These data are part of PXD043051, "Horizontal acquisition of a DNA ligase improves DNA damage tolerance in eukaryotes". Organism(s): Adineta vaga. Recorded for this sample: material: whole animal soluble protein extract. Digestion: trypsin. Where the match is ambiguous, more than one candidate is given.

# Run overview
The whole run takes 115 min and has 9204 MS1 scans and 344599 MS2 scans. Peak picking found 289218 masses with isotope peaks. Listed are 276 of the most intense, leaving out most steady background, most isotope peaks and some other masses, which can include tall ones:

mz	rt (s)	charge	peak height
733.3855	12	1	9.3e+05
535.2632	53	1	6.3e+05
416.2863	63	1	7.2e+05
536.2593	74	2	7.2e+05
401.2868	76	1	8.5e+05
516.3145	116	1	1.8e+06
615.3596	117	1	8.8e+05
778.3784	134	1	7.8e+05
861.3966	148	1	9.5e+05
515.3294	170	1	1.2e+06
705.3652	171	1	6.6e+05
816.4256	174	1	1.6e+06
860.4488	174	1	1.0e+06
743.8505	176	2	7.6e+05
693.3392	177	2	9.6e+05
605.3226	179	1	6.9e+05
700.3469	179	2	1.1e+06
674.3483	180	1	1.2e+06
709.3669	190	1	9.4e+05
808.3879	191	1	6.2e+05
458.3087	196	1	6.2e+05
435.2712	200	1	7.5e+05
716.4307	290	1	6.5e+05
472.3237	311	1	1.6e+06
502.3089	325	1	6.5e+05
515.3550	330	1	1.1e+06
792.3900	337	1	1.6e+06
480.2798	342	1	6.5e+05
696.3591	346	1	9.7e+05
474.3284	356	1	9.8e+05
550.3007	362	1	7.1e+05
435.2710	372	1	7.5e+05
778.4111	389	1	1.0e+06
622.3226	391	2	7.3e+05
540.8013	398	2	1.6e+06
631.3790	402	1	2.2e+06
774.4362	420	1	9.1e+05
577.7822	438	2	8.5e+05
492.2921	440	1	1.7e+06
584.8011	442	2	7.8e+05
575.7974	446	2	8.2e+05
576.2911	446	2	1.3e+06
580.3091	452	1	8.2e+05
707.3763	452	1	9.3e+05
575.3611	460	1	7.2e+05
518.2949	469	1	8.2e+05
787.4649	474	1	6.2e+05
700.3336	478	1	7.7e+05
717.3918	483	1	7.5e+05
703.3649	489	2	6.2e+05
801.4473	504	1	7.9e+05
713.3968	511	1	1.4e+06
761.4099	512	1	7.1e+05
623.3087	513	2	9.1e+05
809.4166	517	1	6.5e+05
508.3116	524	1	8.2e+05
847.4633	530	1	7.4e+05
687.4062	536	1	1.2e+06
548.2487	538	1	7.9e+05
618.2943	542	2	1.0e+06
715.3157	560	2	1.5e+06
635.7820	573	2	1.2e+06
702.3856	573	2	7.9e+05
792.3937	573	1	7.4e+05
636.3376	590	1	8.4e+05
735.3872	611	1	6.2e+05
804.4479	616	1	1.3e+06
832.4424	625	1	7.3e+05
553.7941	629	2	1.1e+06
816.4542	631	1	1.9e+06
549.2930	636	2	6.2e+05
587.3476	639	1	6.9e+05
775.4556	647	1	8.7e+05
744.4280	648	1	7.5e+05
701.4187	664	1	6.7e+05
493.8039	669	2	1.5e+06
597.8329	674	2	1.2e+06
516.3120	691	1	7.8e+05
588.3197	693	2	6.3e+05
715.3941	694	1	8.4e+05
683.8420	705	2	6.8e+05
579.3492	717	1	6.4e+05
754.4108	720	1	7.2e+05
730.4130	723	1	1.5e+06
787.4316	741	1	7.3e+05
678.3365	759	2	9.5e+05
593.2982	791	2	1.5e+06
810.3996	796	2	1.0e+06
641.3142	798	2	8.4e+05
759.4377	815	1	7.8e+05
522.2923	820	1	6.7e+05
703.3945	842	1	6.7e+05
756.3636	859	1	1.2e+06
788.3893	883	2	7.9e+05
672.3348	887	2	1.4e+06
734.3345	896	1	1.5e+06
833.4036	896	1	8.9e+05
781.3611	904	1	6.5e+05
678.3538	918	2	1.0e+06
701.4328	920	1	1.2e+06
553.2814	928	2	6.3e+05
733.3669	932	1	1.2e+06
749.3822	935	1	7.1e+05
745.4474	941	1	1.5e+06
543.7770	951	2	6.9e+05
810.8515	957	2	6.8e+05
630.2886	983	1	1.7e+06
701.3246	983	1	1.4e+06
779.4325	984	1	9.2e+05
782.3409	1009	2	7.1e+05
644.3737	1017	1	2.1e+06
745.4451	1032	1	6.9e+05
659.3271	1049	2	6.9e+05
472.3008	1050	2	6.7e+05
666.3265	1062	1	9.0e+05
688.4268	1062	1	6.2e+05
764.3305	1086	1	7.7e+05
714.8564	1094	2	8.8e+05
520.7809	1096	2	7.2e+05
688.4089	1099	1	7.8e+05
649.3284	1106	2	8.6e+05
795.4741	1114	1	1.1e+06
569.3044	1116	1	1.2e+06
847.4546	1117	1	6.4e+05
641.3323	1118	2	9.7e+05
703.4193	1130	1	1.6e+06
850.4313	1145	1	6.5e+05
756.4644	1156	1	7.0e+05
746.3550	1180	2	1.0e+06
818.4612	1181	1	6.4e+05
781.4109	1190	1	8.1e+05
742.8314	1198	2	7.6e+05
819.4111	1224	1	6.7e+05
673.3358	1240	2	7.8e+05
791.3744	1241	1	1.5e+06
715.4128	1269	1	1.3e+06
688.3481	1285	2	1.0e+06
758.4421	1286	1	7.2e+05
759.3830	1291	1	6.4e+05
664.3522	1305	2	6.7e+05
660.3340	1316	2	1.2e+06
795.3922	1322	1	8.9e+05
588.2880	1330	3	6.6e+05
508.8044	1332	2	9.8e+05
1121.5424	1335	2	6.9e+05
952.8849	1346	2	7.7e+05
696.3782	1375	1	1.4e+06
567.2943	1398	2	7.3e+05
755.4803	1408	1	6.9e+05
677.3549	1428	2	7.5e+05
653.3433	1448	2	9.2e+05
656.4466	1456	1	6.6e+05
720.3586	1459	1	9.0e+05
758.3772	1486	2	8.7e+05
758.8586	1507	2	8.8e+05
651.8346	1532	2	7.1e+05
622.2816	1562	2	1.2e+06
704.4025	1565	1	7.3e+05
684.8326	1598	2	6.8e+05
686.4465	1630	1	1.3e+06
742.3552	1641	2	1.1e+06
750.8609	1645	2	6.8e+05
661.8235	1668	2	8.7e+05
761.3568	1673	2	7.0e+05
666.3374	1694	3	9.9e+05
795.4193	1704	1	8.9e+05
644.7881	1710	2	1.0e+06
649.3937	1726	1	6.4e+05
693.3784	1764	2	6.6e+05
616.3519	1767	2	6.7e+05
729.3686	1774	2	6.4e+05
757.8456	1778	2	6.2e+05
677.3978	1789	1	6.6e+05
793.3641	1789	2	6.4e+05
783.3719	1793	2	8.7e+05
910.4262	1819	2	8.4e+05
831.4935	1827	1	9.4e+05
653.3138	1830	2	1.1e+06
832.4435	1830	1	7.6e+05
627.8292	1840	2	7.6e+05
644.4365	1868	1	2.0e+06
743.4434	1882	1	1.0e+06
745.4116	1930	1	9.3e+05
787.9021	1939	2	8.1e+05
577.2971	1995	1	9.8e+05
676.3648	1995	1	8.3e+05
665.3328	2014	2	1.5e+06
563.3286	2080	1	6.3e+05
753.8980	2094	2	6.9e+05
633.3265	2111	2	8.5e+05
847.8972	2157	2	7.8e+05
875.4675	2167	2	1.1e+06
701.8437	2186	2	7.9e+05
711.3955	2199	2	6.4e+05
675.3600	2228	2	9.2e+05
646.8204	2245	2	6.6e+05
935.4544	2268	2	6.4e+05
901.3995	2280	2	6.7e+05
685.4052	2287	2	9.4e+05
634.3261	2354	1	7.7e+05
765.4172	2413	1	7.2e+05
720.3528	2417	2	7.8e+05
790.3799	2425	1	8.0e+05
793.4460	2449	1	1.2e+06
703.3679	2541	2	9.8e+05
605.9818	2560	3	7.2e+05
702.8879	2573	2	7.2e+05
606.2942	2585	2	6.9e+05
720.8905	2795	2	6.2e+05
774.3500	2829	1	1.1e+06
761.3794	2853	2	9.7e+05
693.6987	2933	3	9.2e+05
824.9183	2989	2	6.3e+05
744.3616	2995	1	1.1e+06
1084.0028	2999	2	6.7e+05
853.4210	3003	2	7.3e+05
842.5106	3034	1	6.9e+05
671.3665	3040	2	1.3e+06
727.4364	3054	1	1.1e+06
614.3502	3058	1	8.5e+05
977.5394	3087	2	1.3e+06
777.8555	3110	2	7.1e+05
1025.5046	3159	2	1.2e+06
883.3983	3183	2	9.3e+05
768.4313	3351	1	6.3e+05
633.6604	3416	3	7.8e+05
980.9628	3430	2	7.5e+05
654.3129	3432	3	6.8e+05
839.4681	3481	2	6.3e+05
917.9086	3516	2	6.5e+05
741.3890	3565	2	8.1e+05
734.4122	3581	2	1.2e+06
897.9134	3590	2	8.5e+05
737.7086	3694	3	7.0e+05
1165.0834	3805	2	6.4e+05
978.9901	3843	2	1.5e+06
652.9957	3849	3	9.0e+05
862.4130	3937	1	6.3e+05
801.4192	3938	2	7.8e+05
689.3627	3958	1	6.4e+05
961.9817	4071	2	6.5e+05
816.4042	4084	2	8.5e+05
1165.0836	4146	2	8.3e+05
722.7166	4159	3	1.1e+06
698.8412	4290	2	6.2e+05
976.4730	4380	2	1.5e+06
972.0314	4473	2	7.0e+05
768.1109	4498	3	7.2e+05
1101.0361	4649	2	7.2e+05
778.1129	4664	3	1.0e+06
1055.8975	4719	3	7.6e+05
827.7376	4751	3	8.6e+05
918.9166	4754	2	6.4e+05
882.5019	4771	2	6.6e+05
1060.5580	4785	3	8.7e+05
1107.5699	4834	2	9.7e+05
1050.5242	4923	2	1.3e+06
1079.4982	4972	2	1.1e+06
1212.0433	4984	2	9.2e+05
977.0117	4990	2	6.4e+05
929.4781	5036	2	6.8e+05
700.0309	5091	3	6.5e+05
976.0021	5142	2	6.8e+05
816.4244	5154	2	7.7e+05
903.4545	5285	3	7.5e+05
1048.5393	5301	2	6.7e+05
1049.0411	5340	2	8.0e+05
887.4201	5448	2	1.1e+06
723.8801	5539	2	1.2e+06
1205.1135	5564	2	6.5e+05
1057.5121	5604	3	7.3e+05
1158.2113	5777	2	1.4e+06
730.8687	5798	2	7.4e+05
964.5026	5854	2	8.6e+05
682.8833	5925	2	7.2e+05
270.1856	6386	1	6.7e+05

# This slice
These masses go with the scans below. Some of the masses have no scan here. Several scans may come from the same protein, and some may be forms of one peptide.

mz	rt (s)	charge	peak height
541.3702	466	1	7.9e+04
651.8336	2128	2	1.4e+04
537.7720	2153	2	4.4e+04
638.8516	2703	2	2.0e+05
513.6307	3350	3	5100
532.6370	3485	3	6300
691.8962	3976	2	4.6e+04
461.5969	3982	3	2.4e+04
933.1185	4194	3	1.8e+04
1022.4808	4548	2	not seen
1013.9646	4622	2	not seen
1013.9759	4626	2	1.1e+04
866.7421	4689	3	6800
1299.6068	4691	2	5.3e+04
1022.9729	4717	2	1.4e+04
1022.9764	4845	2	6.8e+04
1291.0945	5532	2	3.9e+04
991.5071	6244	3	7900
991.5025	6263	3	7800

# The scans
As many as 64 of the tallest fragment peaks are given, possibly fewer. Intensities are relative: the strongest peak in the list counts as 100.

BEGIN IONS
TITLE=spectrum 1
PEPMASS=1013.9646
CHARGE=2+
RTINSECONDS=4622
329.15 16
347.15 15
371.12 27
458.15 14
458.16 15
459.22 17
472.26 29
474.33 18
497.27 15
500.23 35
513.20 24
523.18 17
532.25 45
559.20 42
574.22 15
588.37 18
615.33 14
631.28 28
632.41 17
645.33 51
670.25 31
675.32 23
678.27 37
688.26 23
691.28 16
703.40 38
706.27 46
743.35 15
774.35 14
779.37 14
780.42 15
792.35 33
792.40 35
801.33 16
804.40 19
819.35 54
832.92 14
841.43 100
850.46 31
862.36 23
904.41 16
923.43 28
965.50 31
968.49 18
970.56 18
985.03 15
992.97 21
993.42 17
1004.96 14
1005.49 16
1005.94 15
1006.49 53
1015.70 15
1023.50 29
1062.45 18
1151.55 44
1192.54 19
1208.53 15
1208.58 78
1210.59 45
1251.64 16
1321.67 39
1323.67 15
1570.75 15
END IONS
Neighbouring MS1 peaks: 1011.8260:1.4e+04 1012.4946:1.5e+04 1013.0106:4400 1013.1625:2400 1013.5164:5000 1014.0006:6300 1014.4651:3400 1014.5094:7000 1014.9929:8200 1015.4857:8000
Assignment: STN(-nh3)GDTFLGGEDFDNTLLK
How sure: fair
Close rivals: none
Interpreted peaks: 474.33: y4; 588.37: y5 +N; 703.40: y6 +D; 850.46: y7 +F; 965.50: y8 +D; 1151.55: y10 +GE; 1208.58: y11 +G; 1321.67: y12 +L; 458.15: b5; 559.20: b6 +T; 706.27: b7 +F; 819.35: b8 +L; 1062.45: b11 +GGE; 688.26: b7-H2O; 801.33: b8-H2O; 678.27: a7; 1004.96: prec-H2O++; 371.12: internal TN(-nh3)GD

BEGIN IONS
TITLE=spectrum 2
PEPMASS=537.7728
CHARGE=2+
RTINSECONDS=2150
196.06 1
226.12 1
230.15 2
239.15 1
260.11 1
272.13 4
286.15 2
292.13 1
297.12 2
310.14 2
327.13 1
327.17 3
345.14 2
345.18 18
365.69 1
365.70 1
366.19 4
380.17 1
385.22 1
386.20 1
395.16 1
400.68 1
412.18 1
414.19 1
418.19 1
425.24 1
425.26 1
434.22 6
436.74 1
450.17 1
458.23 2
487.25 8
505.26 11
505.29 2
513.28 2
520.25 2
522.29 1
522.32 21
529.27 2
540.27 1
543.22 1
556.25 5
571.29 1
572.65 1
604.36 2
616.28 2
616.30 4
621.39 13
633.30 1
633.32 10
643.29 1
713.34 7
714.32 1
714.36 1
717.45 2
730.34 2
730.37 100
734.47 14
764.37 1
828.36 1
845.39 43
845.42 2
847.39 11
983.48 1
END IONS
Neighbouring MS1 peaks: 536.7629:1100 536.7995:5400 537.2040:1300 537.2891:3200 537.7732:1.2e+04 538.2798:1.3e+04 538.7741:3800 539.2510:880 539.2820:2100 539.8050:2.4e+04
Assignment: TKDPQAMQR
How sure: firm
Close rivals: none
Interpreted peaks: 434.22: y3 +MQR; 505.26: y4 +A; 633.32: y5 +Q; 730.37: y6 +P; 365.69: y6++; 845.39: y7 +D; 487.25: y8++ +K; 230.15: b2 +TK; 345.18: b3 +D; 286.15: y2-NH3; 616.30: y5-NH3; 713.34: y6-NH3; 828.36: y7-NH3; 414.19: y7-H2O++; 327.17: b3-H2O; 529.27: prec-NH3++; 226.12: internal PQ; 260.11: internal MQ

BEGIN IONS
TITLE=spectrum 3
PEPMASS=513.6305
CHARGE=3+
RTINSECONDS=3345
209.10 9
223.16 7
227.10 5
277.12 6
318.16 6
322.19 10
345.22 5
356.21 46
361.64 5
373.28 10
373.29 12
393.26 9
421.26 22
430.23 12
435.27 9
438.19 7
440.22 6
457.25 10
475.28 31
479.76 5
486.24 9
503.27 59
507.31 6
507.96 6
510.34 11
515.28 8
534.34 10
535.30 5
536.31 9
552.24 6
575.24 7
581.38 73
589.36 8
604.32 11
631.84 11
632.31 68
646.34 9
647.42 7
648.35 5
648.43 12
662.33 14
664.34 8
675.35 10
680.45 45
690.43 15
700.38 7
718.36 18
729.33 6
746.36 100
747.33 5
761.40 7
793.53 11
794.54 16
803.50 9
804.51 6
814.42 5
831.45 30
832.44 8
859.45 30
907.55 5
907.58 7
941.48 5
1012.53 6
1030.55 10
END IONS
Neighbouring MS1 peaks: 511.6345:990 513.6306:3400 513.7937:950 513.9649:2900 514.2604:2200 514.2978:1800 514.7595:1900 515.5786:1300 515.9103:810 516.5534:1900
Assignment: RAQFENLVAHLIK
How sure: firm
Close rivals: none
Interpreted peaks: 373.28: y3 +LIK; 510.34: y4 +H; 581.38: y5 +A; 680.45: y6 +V; 793.53: y7 +L; 907.58: y8 +N; 356.21: b3 +RAQ; 503.27: b4 +F; 632.31: b5 +E; 746.36: b6 +N; 859.45: b7 +L; 430.23: b7++; 479.76: b8++ +V; 515.28: b9++ +A; 486.24: b4-NH3; 729.33: b6-NH3; 941.48: b8-NH3; 1012.53: b9-NH3; 631.84: b11-NH3++; 475.28: a4; 604.32: a5; 718.36: a6; 831.45: a7; 507.96: prec-NH3+++; 209.10: internal AH; 277.12: internal FE; 322.19: internal AHL; 421.26: internal LVAH; 435.27: internal AHLI

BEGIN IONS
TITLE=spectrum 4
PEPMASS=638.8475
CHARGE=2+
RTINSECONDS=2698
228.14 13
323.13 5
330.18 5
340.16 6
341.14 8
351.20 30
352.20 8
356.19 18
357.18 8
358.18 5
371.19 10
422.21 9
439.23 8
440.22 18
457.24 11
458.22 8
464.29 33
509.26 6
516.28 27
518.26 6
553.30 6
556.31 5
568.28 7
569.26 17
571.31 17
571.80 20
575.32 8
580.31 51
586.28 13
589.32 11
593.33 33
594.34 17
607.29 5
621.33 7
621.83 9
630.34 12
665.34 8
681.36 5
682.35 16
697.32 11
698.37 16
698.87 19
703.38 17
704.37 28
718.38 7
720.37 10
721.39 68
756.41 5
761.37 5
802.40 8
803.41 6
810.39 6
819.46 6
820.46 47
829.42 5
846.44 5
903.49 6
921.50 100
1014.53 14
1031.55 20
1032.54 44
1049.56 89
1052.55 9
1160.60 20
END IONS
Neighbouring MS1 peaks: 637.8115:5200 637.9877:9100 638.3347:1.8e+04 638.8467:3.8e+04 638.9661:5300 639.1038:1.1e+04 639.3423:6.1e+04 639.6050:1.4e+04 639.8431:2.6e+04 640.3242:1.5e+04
Assignment: VQQTVQELFGK
How sure: firm
Close rivals: none
Interpreted peaks: 351.20: y3 +FGK; 464.29: y4 +L; 593.33: y5 +E; 721.39: y6 +Q; 820.46: y7 +V; 921.50: y8 +T; 1049.56: y9 +Q; 589.32: y10++ +Q; 228.14: b2 +VQ; 356.19: b3 +Q; 457.24: b4 +T; 556.31: b5 +V; 575.32: y5-H2O; 703.38: y6-H2O; 704.37: y6-NH3; 903.49: y8-H2O; 1031.55: y9-H2O; 1032.54: y9-NH3; 516.28: y9-H2O++; 1160.60: y10-NH3; 580.31: y10-H2O++; 439.23: b4-H2O; 440.22: b4-NH3; 630.34: prec-NH3++; 357.18: internal VQE; 358.18: internal QQT; 371.19: internal QEL; 458.22: internal TVQE; 518.26: internal QELF

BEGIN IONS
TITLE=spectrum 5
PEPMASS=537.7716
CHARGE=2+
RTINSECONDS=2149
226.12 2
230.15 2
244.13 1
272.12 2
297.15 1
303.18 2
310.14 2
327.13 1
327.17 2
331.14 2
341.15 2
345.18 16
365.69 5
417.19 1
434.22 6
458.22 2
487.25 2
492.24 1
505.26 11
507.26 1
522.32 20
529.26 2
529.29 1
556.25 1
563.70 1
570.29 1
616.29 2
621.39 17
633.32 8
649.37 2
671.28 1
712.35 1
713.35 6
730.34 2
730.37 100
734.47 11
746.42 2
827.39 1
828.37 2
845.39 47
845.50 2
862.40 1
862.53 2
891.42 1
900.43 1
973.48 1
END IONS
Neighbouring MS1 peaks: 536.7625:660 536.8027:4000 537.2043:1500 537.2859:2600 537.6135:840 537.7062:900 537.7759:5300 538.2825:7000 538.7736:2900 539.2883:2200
The same precursor as scan 2 and at about the same time. Recurring here: scan 2's b3, y3, y4, y5, y6, y6++, y7 and y8++.
Assignment: TKDPQAMQR
How sure: firm
Close rivals: none
Interpreted peaks: 303.18: y2 +QR; 434.22: y3 +M; 505.26: y4 +A; 633.32: y5 +Q; 730.37: y6 +P; 365.69: y6++; 845.39: y7 +D; 973.48: y8 +K; 487.25: y8++; 230.15: b2 +TK; 345.18: b3 +D; 570.29: b5 +PQ; 900.43: b8 +AMQ; 417.19: y3-NH3; 616.29: y5-NH3; 713.35: y6-NH3; 827.39: y7-H2O; 828.37: y7-NH3; 327.17: b3-H2O; 529.26: prec-NH3++; 226.12: internal PQ; 244.13: internal KD; 297.15: internal PQA; 331.14: internal QAM; 341.15: internal DPQ; 556.25: internal PQAMQ

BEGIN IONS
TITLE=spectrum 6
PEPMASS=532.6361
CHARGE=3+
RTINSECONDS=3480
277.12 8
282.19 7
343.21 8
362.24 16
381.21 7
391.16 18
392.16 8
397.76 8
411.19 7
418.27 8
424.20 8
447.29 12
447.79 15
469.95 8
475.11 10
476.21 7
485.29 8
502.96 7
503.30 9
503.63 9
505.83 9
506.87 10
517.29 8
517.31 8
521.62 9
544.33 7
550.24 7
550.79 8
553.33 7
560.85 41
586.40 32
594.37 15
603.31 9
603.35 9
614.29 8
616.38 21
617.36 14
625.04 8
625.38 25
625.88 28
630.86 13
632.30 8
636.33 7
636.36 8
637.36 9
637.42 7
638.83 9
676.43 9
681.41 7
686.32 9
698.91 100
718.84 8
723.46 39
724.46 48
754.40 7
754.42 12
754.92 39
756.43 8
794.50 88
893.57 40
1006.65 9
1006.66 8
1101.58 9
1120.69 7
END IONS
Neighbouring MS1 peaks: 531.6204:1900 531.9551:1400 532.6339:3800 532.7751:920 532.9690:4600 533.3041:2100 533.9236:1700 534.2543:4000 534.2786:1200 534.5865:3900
Assignment: AQFENLVAHLIK(cam)R
How sure: fair
Close rivals: none
Interpreted peaks: 586.40: y4; 723.46: y5 +H; 362.24: y5++; 794.50: y6 +A; 397.76: y6++; 893.57: y7 +V; 447.29: y7++; 1006.65: y8 +L; 1120.69: y9 +N; 560.85: y9++; 625.38: y10++ +E; 698.91: y11++ +F; 476.21: b4; 343.21: y2-NH3; 754.42: y12-NH3++; 686.32: b6-NH3; 277.12: internal FE; 391.16: internal FEN; 625.88: y10++ iso1

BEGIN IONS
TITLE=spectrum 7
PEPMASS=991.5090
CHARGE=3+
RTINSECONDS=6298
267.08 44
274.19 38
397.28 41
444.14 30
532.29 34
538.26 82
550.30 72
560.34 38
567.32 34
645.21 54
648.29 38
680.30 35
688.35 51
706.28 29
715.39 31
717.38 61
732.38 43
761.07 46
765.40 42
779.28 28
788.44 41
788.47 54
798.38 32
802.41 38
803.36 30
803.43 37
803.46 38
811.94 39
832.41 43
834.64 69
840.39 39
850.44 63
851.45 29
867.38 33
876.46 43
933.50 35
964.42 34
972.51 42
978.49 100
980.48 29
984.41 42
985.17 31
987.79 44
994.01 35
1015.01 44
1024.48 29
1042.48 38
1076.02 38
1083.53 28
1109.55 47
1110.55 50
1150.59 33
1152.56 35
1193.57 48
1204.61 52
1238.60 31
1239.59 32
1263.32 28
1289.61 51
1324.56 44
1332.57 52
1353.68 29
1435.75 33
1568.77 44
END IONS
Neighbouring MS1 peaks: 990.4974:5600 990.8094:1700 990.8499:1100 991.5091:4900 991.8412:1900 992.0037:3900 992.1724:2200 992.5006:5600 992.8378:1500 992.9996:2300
Assignment: IIAVYDLGGGTFDISVLEMQSNVFEVR
How sure: good
Close rivals: none
Interpreted peaks: 274.19: y2 +VR; 550.30: y4 +FE; 850.44: y7 +SNV; 978.49: y8 +Q; 1109.55: y9 +M; 1238.60: y10 +E; 397.28: b4; 560.34: b5 +Y; 788.44: b7 +DL; 1435.75: b14; 532.29: y4-H2O; 1110.55: y9 iso1; 1239.59: y10 iso1

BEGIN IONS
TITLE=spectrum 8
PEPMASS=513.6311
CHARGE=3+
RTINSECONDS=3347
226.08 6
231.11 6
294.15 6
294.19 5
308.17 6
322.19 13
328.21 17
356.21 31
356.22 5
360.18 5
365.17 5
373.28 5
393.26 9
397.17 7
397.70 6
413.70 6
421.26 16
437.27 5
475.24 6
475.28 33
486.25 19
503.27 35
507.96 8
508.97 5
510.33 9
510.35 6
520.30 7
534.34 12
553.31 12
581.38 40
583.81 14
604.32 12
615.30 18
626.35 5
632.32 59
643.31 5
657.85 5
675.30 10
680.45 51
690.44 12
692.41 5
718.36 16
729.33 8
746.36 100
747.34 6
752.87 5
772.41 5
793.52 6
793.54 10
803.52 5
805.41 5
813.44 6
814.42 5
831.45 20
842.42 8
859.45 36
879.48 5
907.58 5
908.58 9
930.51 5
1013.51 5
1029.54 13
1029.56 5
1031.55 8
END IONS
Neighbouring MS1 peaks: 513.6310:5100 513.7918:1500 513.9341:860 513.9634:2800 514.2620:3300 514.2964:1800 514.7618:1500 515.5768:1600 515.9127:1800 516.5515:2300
Same precursor as scan 3 and at about the same time. Recurring here: that scan's b6, b7, y3, y4, y5, y6, y7 and y8.
Assignment: RAQFENLVAHLIK
How sure: firm
Close rivals: none
Interpreted peaks: 373.28: y3 +LIK; 510.35: y4 +H; 581.38: y5 +A; 680.45: y6 +V; 793.54: y7 +L; 907.58: y8 +N; 356.21: b3 +RAQ; 503.27: b4 +F; 632.32: b5 +E; 746.36: b6 +N; 859.45: b7 +L; 1029.54: b9 +VA; 583.81: b10++ +H; 486.25: b4-NH3; 615.30: b5-NH3; 729.33: b6-NH3; 365.17: b6-NH3++; 842.42: b7-NH3; 328.21: a3; 475.28: a4; 604.32: a5; 831.45: a7; 507.96: prec-NH3+++; 308.17: internal VAH; 322.19: internal AHL; 421.26: internal LVAH

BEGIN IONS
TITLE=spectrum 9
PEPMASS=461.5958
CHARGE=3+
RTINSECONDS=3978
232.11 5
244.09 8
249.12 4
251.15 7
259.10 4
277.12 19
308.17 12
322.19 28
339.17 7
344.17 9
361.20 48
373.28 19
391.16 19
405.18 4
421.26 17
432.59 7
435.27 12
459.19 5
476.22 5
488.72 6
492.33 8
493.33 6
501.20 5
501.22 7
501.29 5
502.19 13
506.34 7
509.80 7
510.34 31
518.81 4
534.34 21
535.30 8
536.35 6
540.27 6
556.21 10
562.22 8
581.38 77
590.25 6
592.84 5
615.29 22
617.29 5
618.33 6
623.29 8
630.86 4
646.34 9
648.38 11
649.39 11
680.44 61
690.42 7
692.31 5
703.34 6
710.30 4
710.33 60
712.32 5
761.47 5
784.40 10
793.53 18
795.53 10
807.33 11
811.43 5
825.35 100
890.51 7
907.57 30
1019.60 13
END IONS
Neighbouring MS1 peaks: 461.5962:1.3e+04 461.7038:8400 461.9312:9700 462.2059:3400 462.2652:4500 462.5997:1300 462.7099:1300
Against scan 3, this peptide measures about 156.10 Da lighter. Shared peaks include that scan's y3, y4, y5, y6, y7 and y8. Shifted by that mass: scan 3's b6 to 590.25 (b5 here), b7 to 703.34 (b6 here).
Assignment: AQFENLVAHLIK
How sure: firm
Close rivals: none
Interpreted peaks: 373.28: y3 +LIK; 510.34: y4 +H; 581.38: y5 +A; 680.44: y6 +V; 793.53: y7 +L; 907.57: y8 +N; 518.81: y9++ +E; 590.25: b5; 703.34: b6 +L; 459.19: b4-NH3; 784.40: b7-H2O; 308.17: internal VAH; 391.16: internal FEN; 421.26: internal LVAH; 435.27: internal AHLI

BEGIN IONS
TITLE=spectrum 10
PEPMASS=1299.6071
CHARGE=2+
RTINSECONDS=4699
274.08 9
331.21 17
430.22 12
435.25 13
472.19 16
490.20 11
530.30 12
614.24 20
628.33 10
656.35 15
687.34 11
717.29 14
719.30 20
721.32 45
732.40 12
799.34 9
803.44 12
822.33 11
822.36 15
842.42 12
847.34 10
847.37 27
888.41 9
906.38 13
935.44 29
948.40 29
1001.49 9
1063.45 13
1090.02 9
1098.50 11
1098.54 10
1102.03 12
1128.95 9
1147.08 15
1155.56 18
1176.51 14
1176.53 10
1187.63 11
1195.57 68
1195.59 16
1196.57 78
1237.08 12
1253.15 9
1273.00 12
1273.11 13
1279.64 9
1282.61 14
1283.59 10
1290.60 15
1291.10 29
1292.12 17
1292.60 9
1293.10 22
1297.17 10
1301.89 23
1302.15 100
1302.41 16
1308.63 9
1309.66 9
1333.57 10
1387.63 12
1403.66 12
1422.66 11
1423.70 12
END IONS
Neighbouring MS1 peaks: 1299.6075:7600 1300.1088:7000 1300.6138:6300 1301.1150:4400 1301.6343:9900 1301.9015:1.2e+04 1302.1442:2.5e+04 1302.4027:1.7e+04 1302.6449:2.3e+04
Assignment: C(cam)ELSSAAQTDINLPYLTM(ox)DASGPK
How sure: firm
Close rivals: none
Interpreted peaks: 721.32: y7; 822.36: y8 +T; 935.44: y9 +L; 1098.50: y10 +Y; 1195.57: y11 +P; 1308.63: y12 +L; 1098.54: y21++; 490.20: b4; 719.30: b7 +SAA; 847.37: b8 +Q; 948.40: b9 +T; 1063.45: b10 +D; 1176.53: b11 +I; 1403.66: b13 +NL; 1090.02: y21-NH3++; 472.19: b4-H2O; 1290.60: prec-H2O++; 1291.10: prec-NH3++; 1196.57: y11 iso1

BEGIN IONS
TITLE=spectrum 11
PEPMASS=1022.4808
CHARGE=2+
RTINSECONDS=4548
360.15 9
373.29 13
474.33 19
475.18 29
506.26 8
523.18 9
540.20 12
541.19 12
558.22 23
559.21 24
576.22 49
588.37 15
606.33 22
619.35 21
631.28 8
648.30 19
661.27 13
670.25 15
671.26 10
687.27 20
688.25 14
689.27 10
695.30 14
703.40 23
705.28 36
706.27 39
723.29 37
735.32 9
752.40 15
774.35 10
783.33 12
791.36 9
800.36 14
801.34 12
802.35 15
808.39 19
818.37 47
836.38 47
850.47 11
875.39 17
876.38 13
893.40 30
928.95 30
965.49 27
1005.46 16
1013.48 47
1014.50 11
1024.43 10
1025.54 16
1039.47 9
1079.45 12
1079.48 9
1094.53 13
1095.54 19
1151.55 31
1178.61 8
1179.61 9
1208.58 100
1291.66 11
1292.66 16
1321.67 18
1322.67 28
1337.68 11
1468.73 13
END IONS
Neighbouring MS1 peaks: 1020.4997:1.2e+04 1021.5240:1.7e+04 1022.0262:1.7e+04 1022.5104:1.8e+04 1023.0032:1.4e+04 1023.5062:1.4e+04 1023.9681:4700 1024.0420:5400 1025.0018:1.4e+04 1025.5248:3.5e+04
Assignment: STNGDTFLGGEDFDNTLLK
How sure: firm
Close rivals: none
Interpreted peaks: 373.29: y3 +LLK; 474.33: y4 +T; 588.37: y5 +N; 703.40: y6 +D; 850.47: y7 +F; 965.49: y8 +D; 1094.53: y9 +E; 1151.55: y10 +G; 1208.58: y11 +G; 1321.67: y12 +L; 1468.73: y13 +F; 360.15: b4; 475.18: b5 +D; 576.22: b6 +T; 723.29: b7 +F; 836.38: b8 +L; 893.40: b9 +G; 1079.45: b11 +GE; 558.22: b6-H2O; 559.21: b6-NH3; 705.28: b7-H2O; 706.27: b7-NH3; 818.37: b8-H2O; 875.39: b9-H2O; 876.38: b9-NH3; 695.30: a7; 808.39: a8; 1013.48: prec-H2O++; 1322.67: y12 iso1

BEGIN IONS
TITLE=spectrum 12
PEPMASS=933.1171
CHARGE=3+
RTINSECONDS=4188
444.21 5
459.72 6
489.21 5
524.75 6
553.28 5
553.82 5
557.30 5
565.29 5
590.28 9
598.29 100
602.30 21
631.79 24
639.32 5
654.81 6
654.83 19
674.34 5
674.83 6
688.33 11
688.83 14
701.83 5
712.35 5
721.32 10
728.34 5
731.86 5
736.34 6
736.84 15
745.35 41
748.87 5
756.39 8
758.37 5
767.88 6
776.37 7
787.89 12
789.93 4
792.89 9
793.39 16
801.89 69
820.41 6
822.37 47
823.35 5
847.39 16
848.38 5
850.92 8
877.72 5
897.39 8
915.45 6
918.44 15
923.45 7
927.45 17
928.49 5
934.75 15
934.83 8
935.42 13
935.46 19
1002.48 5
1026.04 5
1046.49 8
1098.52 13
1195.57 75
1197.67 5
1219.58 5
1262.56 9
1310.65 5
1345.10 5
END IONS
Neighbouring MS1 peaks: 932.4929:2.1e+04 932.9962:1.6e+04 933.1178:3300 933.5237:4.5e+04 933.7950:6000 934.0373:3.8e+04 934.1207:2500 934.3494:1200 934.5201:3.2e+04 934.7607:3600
Against scan 10, the neutral mass is about 199.13 Da heavier. The peaks in common include that scan's y7, y8, y9, y10 and y11. Shifted by that mass: scan 10's b7 to 918.44 (b9 here), b8 to 1046.49 (b10 here), b10 to 1262.56 (b12 here).
Assignment: AKC(cam)ELSSAAQTDINLPYLTM(ox)DASGPK
How sure: firm
Close rivals: none
Interpreted peaks: 721.32: y7; 822.37: y8 +T; 935.46: y9 +L; 1098.52: y10 +Y; 1195.57: y11 +P; 598.29: y11++; 654.83: y12++ +L; 1219.58: y23++; 489.21: b4; 602.30: b5 +L; 776.37: b7 +SS; 847.39: b8 +A; 918.44: b9 +A; 459.72: b9++; 1046.49: b10 +Q; 1262.56: b12 +TD; 631.79: b12++; 688.33: b13++ +I; 745.35: b14++ +N; 801.89: b15++ +L; 1002.48: y19-H2O++; 736.34: b14-H2O++; 736.84: b14-NH3++; 792.89: b15-H2O++; 793.39: b15-NH3++; 923.45: b17-NH3++; 927.45: prec-NH3+++; 444.21: internal TDIN; 688.83: b13++ iso1

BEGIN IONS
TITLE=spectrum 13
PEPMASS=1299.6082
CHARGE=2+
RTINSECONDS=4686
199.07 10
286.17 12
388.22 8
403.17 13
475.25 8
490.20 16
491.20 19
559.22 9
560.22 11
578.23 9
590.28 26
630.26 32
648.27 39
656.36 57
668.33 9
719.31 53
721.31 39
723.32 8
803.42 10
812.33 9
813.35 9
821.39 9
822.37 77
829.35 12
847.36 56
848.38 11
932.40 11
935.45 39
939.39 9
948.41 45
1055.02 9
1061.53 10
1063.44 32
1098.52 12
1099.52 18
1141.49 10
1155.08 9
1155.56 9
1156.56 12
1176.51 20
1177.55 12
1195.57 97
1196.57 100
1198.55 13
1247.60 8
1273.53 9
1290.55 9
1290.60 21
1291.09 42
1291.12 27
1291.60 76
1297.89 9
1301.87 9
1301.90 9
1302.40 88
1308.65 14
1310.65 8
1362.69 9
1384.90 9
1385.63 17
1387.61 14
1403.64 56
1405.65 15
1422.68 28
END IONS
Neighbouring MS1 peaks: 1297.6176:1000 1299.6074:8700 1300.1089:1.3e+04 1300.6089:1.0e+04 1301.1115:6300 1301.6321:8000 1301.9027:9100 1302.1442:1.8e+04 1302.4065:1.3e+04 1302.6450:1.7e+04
Same precursor as scan 10 and at about the same time. The peaks in common include that scan's b10, b11, b13, y7, y8, y9, y11 and y12.
Assignment: C(cam)ELSSAAQTDINLPYLTM(ox)DASGPK
How sure: firm
Close rivals: none
Interpreted peaks: 388.22: y4; 721.31: y7 +M(ox)DA; 822.37: y8 +T; 935.45: y9 +L; 1098.52: y10 +Y; 1195.57: y11 +P; 1308.65: y12 +L; 1422.68: y13 +N; 1055.02: y20++; 1155.08: y22++ +LS; 403.17: b3 +C(cam)EL; 490.20: b4 +S; 648.27: b6 +SA; 719.31: b7 +A; 847.36: b8 +Q; 948.41: b9 +T; 1063.44: b10 +D; 1176.51: b11 +I; 1290.55: b12 +N; 1403.64: b13 +L; 1177.55: y11-H2O; 1291.60: y12-NH3; 1405.65: y13-NH3; 559.22: b5-H2O; 630.26: b6-H2O; 829.35: b8-H2O; 1273.53: b12-NH3; 1385.63: b13-H2O; 1290.60: prec-H2O++; 1291.09: prec-NH3++; 1196.57: y11 iso1

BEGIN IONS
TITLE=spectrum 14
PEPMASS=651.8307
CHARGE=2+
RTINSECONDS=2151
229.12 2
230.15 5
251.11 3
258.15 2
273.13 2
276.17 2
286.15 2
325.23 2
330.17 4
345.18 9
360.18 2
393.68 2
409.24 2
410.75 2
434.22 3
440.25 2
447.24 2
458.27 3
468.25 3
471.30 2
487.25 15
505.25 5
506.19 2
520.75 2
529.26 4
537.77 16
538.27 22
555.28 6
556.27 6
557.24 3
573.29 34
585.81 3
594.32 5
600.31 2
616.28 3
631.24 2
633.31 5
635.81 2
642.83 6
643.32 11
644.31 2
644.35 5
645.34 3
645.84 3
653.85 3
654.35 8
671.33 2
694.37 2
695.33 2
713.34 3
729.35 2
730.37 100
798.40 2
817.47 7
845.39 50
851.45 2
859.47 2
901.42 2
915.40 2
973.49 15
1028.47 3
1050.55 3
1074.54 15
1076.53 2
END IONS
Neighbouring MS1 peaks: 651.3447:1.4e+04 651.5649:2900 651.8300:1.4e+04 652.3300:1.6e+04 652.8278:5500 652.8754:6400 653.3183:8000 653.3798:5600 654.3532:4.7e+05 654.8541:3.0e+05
Relative to scan 2, this peptide measures about 228.12 Da heavier. The peaks in common include scan 2's y3, y4, y5, y6, y7 and y8++. Shifted by that mass: scan 2's b2 to 458.27 (b4 here), b3 to 573.29 (b5 here).
Assignment: DITKDPQAMQR
How sure: firm
Close rivals: none
Interpreted peaks: 434.22: y3 +MQR; 505.25: y4 +A; 633.31: y5 +Q; 730.37: y6 +P; 845.39: y7 +D; 973.49: y8 +K; 487.25: y8++; 1074.54: y9 +T; 537.77: y9++; 594.32: y10++ +I; 229.12: b2 +DI; 330.17: b3 +T; 458.27: b4 +K; 573.29: b5 +D; 798.40: b7 +PQ; 286.15: y2-NH3; 616.28: y5-NH3; 713.34: y6-NH3; 529.26: y9-NH3++; 440.25: b4-H2O; 555.28: b5-H2O; 556.27: b5-NH3; 642.83: prec-H2O++; 643.32: prec-NH3++; 230.15: internal TK; 345.18: internal TKD

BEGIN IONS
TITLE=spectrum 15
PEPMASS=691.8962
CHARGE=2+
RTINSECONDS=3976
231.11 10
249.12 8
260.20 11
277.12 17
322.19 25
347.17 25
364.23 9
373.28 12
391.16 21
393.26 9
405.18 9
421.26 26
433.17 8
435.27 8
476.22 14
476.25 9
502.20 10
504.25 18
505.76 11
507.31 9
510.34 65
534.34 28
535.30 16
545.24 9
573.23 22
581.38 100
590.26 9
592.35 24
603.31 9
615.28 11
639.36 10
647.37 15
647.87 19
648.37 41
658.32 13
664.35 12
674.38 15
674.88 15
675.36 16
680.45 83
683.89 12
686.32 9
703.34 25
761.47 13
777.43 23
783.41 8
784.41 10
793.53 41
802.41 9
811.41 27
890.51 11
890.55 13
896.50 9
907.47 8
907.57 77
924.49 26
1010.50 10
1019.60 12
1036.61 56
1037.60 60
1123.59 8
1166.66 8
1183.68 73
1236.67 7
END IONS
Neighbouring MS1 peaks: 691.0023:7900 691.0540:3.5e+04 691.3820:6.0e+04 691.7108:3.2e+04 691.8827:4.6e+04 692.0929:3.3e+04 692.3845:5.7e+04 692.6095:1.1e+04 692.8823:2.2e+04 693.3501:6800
Same neutral mass as scan 9, at another charge and at about the same time. Shared peaks include scan 9's b5, b6, y3, y4, y5, y6, y7 and y8.
Assignment: AQFENLVAHLIK
How sure: firm
Close rivals: none
Interpreted peaks: 260.20: y2 +IK; 373.28: y3 +L; 510.34: y4 +H; 581.38: y5 +A; 680.45: y6 +V; 793.53: y7 +L; 907.57: y8 +N; 1036.61: y9 +E; 1183.68: y10 +F; 592.35: y10++; 347.17: b3 +AQF; 476.22: b4 +E; 590.26: b5 +N; 703.34: b6 +L; 802.41: b7 +V; 1010.50: b9 +AH; 505.76: b9++; 1123.59: b10 +L; 1236.67: b11 +I; 890.55: y8-NH3; 1019.60: y9-NH3; 1166.66: y10-NH3; 647.37: y11-H2O++; 647.87: y11-NH3++; 573.23: b5-NH3; 686.32: b6-NH3; 249.12: internal FE-CO; 277.12: internal FE; 322.19: internal AHL; 364.23: internal HLI; 391.16: internal FEN; 405.18: internal QFE; 421.26: internal LVAH; 435.27: internal AHLI; 504.25: internal FENL

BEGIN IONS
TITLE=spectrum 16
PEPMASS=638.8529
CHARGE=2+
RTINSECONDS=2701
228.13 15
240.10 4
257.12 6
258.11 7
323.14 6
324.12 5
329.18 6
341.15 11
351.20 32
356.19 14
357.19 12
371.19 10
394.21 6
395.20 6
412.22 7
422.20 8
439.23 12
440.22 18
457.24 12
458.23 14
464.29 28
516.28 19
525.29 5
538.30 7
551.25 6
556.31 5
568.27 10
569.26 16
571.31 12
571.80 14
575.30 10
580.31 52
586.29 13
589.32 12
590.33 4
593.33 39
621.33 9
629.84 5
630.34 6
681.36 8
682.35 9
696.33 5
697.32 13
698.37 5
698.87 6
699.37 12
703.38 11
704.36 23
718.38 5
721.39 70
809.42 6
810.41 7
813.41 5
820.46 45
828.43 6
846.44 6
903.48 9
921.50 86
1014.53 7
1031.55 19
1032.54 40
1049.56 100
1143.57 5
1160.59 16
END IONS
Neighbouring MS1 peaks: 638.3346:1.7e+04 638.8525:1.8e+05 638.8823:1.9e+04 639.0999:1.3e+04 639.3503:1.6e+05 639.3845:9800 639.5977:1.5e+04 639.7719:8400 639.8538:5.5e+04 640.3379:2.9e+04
Same precursor as scan 4 and at about the same time. Recurring here: scan 4's y3, y4, y5, y6, y7, y8, y9 and y10++.
Assignment: VQQTVQELFGK
How sure: firm
Close rivals: none
Interpreted peaks: 351.20: y3 +FGK; 464.29: y4 +L; 593.33: y5 +E; 721.39: y6 +Q; 820.46: y7 +V; 921.50: y8 +T; 1049.56: y9 +Q; 525.29: y9++; 589.32: y10++ +Q; 228.13: b2 +VQ; 356.19: b3 +Q; 457.24: b4 +T; 556.31: b5 +V; 813.41: b7 +QE; 703.38: y6-H2O; 704.36: y6-NH3; 1031.55: y9-H2O; 1032.54: y9-NH3; 516.28: y9-H2O++; 1160.59: y10-NH3; 580.31: y10-H2O++; 439.23: b4-H2O; 440.22: b4-NH3; 538.30: b5-H2O; 629.84: prec-H2O++; 630.34: prec-NH3++; 240.10: internal QE-H2O; 257.12: internal QQ; 258.11: internal QE; 329.18: internal QTV; 371.19: internal QEL

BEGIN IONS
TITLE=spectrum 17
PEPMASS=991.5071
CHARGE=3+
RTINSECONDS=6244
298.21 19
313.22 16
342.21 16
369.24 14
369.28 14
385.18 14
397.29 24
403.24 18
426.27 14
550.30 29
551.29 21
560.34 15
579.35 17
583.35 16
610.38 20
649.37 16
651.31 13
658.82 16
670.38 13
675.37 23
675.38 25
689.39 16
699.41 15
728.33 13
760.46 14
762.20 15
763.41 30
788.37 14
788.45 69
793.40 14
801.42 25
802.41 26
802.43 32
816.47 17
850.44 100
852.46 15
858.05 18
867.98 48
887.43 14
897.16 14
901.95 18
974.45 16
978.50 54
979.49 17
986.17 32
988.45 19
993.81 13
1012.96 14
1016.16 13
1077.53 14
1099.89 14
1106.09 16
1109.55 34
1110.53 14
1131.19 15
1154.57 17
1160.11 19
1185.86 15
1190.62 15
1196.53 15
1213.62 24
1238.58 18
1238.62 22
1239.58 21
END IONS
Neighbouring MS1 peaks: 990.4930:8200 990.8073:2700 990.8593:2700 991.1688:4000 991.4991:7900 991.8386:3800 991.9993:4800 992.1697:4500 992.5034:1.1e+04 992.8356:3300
Same precursor as scan 7. Recurring here: that scan's b4, b5, b7, y4, y7, y8, y9 and y10.
Assignment: IIAVYDLGGGTFDISVLEMQSNVFEVR
How sure: good
Close rivals: none
Interpreted peaks: 550.30: y4; 649.37: y5 +V; 763.41: y6 +N; 850.44: y7 +S; 978.50: y8 +Q; 1109.55: y9 +M; 1238.58: y10 +E; 298.21: b3 +IIA; 397.29: b4 +V; 560.34: b5 +Y; 675.37: b6 +D; 788.45: b7 +L; 369.28: a4; 760.46: a7; 1239.58: y10 iso1

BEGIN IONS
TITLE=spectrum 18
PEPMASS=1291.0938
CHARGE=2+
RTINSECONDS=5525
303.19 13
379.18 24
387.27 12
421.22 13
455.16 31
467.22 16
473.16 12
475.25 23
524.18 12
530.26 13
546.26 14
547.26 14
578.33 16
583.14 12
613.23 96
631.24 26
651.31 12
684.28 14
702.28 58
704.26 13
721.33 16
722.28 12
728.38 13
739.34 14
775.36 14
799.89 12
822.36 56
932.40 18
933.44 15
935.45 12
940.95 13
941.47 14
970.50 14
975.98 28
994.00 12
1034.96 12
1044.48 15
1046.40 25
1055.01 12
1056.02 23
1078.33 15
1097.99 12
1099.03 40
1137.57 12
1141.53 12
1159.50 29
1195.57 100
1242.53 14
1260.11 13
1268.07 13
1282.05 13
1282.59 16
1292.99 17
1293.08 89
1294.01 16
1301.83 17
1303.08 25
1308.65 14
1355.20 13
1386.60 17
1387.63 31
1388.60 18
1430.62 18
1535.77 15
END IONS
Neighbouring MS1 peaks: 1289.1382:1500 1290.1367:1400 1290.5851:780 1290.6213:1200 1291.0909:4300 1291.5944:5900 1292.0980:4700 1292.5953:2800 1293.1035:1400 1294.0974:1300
Assignment: C(pyrocam)ELSSAAQTDINLPYLTMDASGP(ox)K
How sure: speculative
Close rivals: none
Interpreted peaks: 475.25: y5; 721.33: y7 +MD; 822.36: y8 +T; 935.45: y9 +L; 1195.57: y11 +PY; 1308.65: y12 +L; 1535.77: y14 +IN; 975.98: y18++; 1055.01: y20++ +SA; 631.24: b6; 702.28: b7 +A; 1046.40: b10 +QTD; 1159.50: b11 +I; 1386.60: b13 +NL; 455.16: b4-H2O; 613.23: b6-H2O; 1282.59: prec-NH3++

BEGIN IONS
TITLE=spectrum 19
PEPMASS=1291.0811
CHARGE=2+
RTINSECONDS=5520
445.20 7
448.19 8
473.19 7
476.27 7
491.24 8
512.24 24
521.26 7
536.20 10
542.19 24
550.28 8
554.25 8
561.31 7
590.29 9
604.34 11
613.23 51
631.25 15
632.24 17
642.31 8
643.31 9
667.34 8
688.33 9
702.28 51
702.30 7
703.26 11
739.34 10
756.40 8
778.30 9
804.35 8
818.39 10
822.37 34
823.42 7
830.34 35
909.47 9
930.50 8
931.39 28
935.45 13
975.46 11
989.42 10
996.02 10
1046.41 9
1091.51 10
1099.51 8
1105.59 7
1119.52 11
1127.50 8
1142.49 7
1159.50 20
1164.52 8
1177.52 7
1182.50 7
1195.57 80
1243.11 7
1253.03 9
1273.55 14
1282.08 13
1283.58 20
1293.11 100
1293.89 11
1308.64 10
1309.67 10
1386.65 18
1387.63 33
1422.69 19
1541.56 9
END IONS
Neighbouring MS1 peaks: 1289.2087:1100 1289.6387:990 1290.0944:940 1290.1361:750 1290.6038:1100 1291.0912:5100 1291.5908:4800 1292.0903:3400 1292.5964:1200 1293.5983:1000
Assignment: C(pyrocam)ELSSAAQTDINLPYLTM(ox)DASGPK
How sure: speculative
Close rivals: C(pyrocam)ELSSAAQTDINLPYLTMDASGP(ox)K [speculative]
Same sequence; the site is what is uncertain.
Interpreted peaks (top candidate): 822.37: y8; 935.45: y9 +L; 1195.57: y11 +PY; 1308.64: y12 +L; 1422.69: y13 +N; 631.25: b6; 702.28: b7 +A; 830.34: b8 +Q; 931.39: b9 +T; 1046.41: b10 +D; 1159.50: b11 +I; 1273.55: b12 +N; 1386.65: b13 +L; 804.35: y8-H2O; 542.19: b5-H2O; 613.23: b6-H2O; 1142.49: b11-NH3; 1282.08: prec-H2O++

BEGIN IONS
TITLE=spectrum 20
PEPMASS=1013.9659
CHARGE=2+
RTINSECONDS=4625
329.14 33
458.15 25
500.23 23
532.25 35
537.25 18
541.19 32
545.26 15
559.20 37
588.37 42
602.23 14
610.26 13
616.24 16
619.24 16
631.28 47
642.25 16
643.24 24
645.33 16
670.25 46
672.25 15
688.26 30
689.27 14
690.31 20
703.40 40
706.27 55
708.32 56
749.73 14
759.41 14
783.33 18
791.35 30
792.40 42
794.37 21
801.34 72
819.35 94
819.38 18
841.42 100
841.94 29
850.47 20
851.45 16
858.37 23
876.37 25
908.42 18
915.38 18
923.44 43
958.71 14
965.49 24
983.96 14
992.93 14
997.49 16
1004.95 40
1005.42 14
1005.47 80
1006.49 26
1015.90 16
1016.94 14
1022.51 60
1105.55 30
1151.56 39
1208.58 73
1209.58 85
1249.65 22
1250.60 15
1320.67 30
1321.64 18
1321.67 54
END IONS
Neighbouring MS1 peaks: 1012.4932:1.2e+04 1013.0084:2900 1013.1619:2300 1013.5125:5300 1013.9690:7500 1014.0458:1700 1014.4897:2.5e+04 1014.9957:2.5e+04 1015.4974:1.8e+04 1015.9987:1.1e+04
Compared with scan 11, this peptide measures about 17.03 Da lighter. Recurring here: that scan's y5, y6, y7, y8, y10, y11 and y12. Moved by the same mass: that scan's b5 to 458.15, b6 to 559.20, b7 to 706.27, b8 to 819.35, b9 to 876.37.
Assignment: STN(-nh3)GDTFLGGEDFDNTLLK
How sure: fair
Close rivals: none
Interpreted peaks: 588.37: y5; 703.40: y6 +D; 850.47: y7 +F; 965.49: y8 +D; 1151.56: y10 +GE; 1208.58: y11 +G; 1321.67: y12 +L; 458.15: b5; 559.20: b6 +T; 706.27: b7 +F; 819.35: b8 +L; 876.37: b9 +G; 541.19: b6-H2O; 688.26: b7-H2O; 801.34: b8-H2O; 858.37: b9-H2O; 915.38: b10-H2O; 791.35: a8; 1004.95: prec-H2O++; 1005.47: prec-NH3++; 1209.58: y11 iso1

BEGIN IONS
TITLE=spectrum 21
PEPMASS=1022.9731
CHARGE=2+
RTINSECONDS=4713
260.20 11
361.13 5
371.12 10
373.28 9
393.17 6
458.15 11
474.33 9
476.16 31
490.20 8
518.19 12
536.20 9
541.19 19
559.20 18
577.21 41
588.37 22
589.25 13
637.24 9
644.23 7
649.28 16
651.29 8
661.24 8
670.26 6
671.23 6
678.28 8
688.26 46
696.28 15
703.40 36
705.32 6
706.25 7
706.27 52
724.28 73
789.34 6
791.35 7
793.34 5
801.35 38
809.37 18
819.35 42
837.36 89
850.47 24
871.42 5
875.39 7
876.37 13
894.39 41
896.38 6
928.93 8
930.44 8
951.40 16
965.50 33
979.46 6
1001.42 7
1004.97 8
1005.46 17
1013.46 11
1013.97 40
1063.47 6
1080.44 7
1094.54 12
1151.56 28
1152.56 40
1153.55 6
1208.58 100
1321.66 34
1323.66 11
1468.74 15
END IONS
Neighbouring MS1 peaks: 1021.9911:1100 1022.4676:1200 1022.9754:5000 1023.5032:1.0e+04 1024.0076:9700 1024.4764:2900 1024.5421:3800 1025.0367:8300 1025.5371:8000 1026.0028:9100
Against scan 11, the neutral mass is about 0.98 Da heavier. Shared peaks include scan 11's y6, y7, y8, y9, y10, y11, y12 and y13. Shifted by that mass: scan 11's b4 to 361.13, b5 to 476.16, b6 to 577.21, b7 to 724.28, b8 to 837.36.
Assignment: STN(deam)GDTFLGGEDFDNTLLK
How sure: firm
Close rivals: none
Interpreted peaks: 260.20: y2 +LK; 373.28: y3 +L; 474.33: y4 +T; 588.37: y5 +N; 703.40: y6 +D; 850.47: y7 +F; 965.50: y8 +D; 1094.54: y9 +E; 1151.56: y10 +G; 1208.58: y11 +G; 1321.66: y12 +L; 1468.74: y13 +F; 871.42: y16++ +GDT; 928.93: y17++ +N(deam); 979.46: y18++ +T; 361.13: b4; 476.16: b5 +D; 577.21: b6 +T; 724.28: b7 +F; 837.36: b8 +L; 894.39: b9 +G; 951.40: b10 +G; 1080.44: b11 +E; 458.15: b5-H2O; 559.20: b6-H2O; 706.27: b7-H2O; 819.35: b8-H2O; 876.37: b9-H2O; 809.37: a8; 1013.97: prec-H2O++; 1152.56: y10 iso1

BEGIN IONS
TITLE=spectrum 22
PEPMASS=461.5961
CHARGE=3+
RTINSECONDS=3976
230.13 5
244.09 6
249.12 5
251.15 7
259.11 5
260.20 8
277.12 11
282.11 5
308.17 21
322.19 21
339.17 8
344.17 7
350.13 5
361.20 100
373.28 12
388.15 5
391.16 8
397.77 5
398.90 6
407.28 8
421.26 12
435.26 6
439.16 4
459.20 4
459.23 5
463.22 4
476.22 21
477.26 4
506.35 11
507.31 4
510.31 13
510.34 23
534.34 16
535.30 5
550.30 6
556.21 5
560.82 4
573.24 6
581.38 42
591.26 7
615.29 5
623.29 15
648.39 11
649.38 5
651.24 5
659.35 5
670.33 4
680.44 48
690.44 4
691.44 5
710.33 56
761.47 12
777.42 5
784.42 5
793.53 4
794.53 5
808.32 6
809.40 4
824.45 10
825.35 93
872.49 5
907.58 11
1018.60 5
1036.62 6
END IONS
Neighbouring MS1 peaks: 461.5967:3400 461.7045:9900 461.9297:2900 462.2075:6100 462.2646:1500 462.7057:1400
The same precursor as scan 9 and at about the same time. Recurring here: scan 9's y3, y4, y5, y6, y7 and y8.
Assignment: AQFENLVAHLIK
How sure: firm
Close rivals: none
Interpreted peaks: 260.20: y2 +IK; 373.28: y3 +L; 510.34: y4 +H; 581.38: y5 +A; 680.44: y6 +V; 793.53: y7 +L; 907.58: y8 +N; 1036.62: y9 +E; 476.22: b4; 1018.60: y9-H2O; 510.31: y9-NH3++; 573.24: b5-NH3; 308.17: internal VAH; 322.19: internal AHL; 391.16: internal FEN; 421.26: internal LVAH

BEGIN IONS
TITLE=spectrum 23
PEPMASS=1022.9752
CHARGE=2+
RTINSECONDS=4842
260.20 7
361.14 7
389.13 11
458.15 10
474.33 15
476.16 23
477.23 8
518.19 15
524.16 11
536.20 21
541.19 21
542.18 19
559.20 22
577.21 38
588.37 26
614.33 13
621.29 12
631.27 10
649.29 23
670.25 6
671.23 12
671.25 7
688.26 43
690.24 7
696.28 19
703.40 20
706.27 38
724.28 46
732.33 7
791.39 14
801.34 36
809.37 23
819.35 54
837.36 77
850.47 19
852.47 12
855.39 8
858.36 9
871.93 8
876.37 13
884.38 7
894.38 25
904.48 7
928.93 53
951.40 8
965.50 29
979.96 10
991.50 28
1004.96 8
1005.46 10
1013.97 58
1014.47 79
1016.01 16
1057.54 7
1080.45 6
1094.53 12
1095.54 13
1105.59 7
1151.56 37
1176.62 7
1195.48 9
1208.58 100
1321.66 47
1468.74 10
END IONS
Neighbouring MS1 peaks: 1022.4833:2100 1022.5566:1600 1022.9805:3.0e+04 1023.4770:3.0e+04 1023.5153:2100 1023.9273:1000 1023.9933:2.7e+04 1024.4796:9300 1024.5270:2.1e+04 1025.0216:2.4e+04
Same precursor as scan 21, but 2 min later. The peaks in common include that scan's y7, y8, y9, y10, y11, y12, y13 and y17++.
Assignment: STN(deam)GDTFLGGEDFDNTLLK
How sure: good
Close rivals: none
Interpreted peaks: 260.20: y2 +LK; 474.33: y4 +TL; 588.37: y5 +N; 703.40: y6 +D; 850.47: y7 +F; 965.50: y8 +D; 1094.53: y9 +E; 1151.56: y10 +G; 1208.58: y11 +G; 1321.66: y12 +L; 1468.74: y13 +F; 928.93: y17++; 361.14: b4; 476.16: b5 +D; 577.21: b6 +T; 724.28: b7 +F; 837.36: b8 +L; 894.38: b9 +G; 951.40: b10 +G; 1080.45: b11 +E; 1195.48: b12 +D; 458.15: b5-H2O; 559.20: b6-H2O; 706.27: b7-H2O; 819.35: b8-H2O; 876.37: b9-H2O; 696.28: a7; 809.37: a8; 1013.97: prec-H2O++; 1014.47: prec-NH3++; 389.13: internal TN(deam)GD; 477.23: internal DTFL; 1095.54: y9 iso1

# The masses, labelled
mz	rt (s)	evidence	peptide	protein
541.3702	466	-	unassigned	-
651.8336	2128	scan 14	DITKDPQAMQR	Uncharacterized protein (A0A814BJ95)
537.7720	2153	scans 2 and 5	TKDPQAMQR	Uncharacterized protein (A0A814BJ95)
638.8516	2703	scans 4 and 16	VQQTVQELFGK	Uncharacterized protein (A0A814BJ95)
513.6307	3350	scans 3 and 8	RAQFENLVAHLIK	Uncharacterized protein (A0A814BJ95)
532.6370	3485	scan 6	AQFENLVAHLIK(cam)R (uncertain)	Uncharacterized protein (A0A814BJ95), if the peptide is right
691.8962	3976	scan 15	AQFENLVAHLIK	Uncharacterized protein (A0A814BJ95)
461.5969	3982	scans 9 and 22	AQFENLVAHLIK	Uncharacterized protein (A0A814BJ95)
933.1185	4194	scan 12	AKC(cam)ELSSAAQTDINLPYLTM(ox)DASGPK	Uncharacterized protein (A0A814BJ95)
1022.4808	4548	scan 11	STNGDTFLGGEDFDNTLLK	Uncharacterized protein (A0A814BJ95)
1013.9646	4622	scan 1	STN(-nh3)GDTFLGGEDFDNTLLK (uncertain)	Uncharacterized protein (A0A814BJ95), if the peptide is right
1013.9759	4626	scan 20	STN(-nh3)GDTFLGGEDFDNTLLK (uncertain)	Uncharacterized protein (A0A814BJ95), if the peptide is right
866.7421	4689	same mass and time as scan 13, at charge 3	C(cam)ELSSAAQTDINLPYLTM(ox)DASGPK	Uncharacterized protein (A0A814BJ95)
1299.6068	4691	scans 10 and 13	C(cam)ELSSAAQTDINLPYLTM(ox)DASGPK	Uncharacterized protein (A0A814BJ95)
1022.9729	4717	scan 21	STN(deam)GDTFLGGEDFDNTLLK	Uncharacterized protein (A0A814BJ95)
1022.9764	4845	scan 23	STN(deam)GDTFLGGEDFDNTLLK	Uncharacterized protein (A0A814BJ95)
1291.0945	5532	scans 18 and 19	C(pyrocam)ELSSAAQTDINLPYLTMDASGP(ox)K (only a guess)	Uncharacterized protein (A0A814BJ95), if the peptide is right
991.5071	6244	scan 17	IIAVYDLGGGTFDISVLEMQSNVFEVR	Uncharacterized protein (A0A814BJ95)
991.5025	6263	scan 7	IIAVYDLGGGTFDISVLEMQSNVFEVR	Uncharacterized protein (A0A814BJ95)

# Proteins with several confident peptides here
- Scans 2, 3, 4, 5, 7, 8, 9, 10, 11, 12, 13, 14, 15, 16, 17, 21, 22 and 23: 9 peptides of Uncharacterized protein (EDS130_LOCUS11173, A0A814BJ95, Adineta ricciae). These scans cover residues 241-286, 299-309, 317-342, 350-362 and 397-407 of its 693 residues. Scans 1, 6, 18, 19 and 20 may belong here too.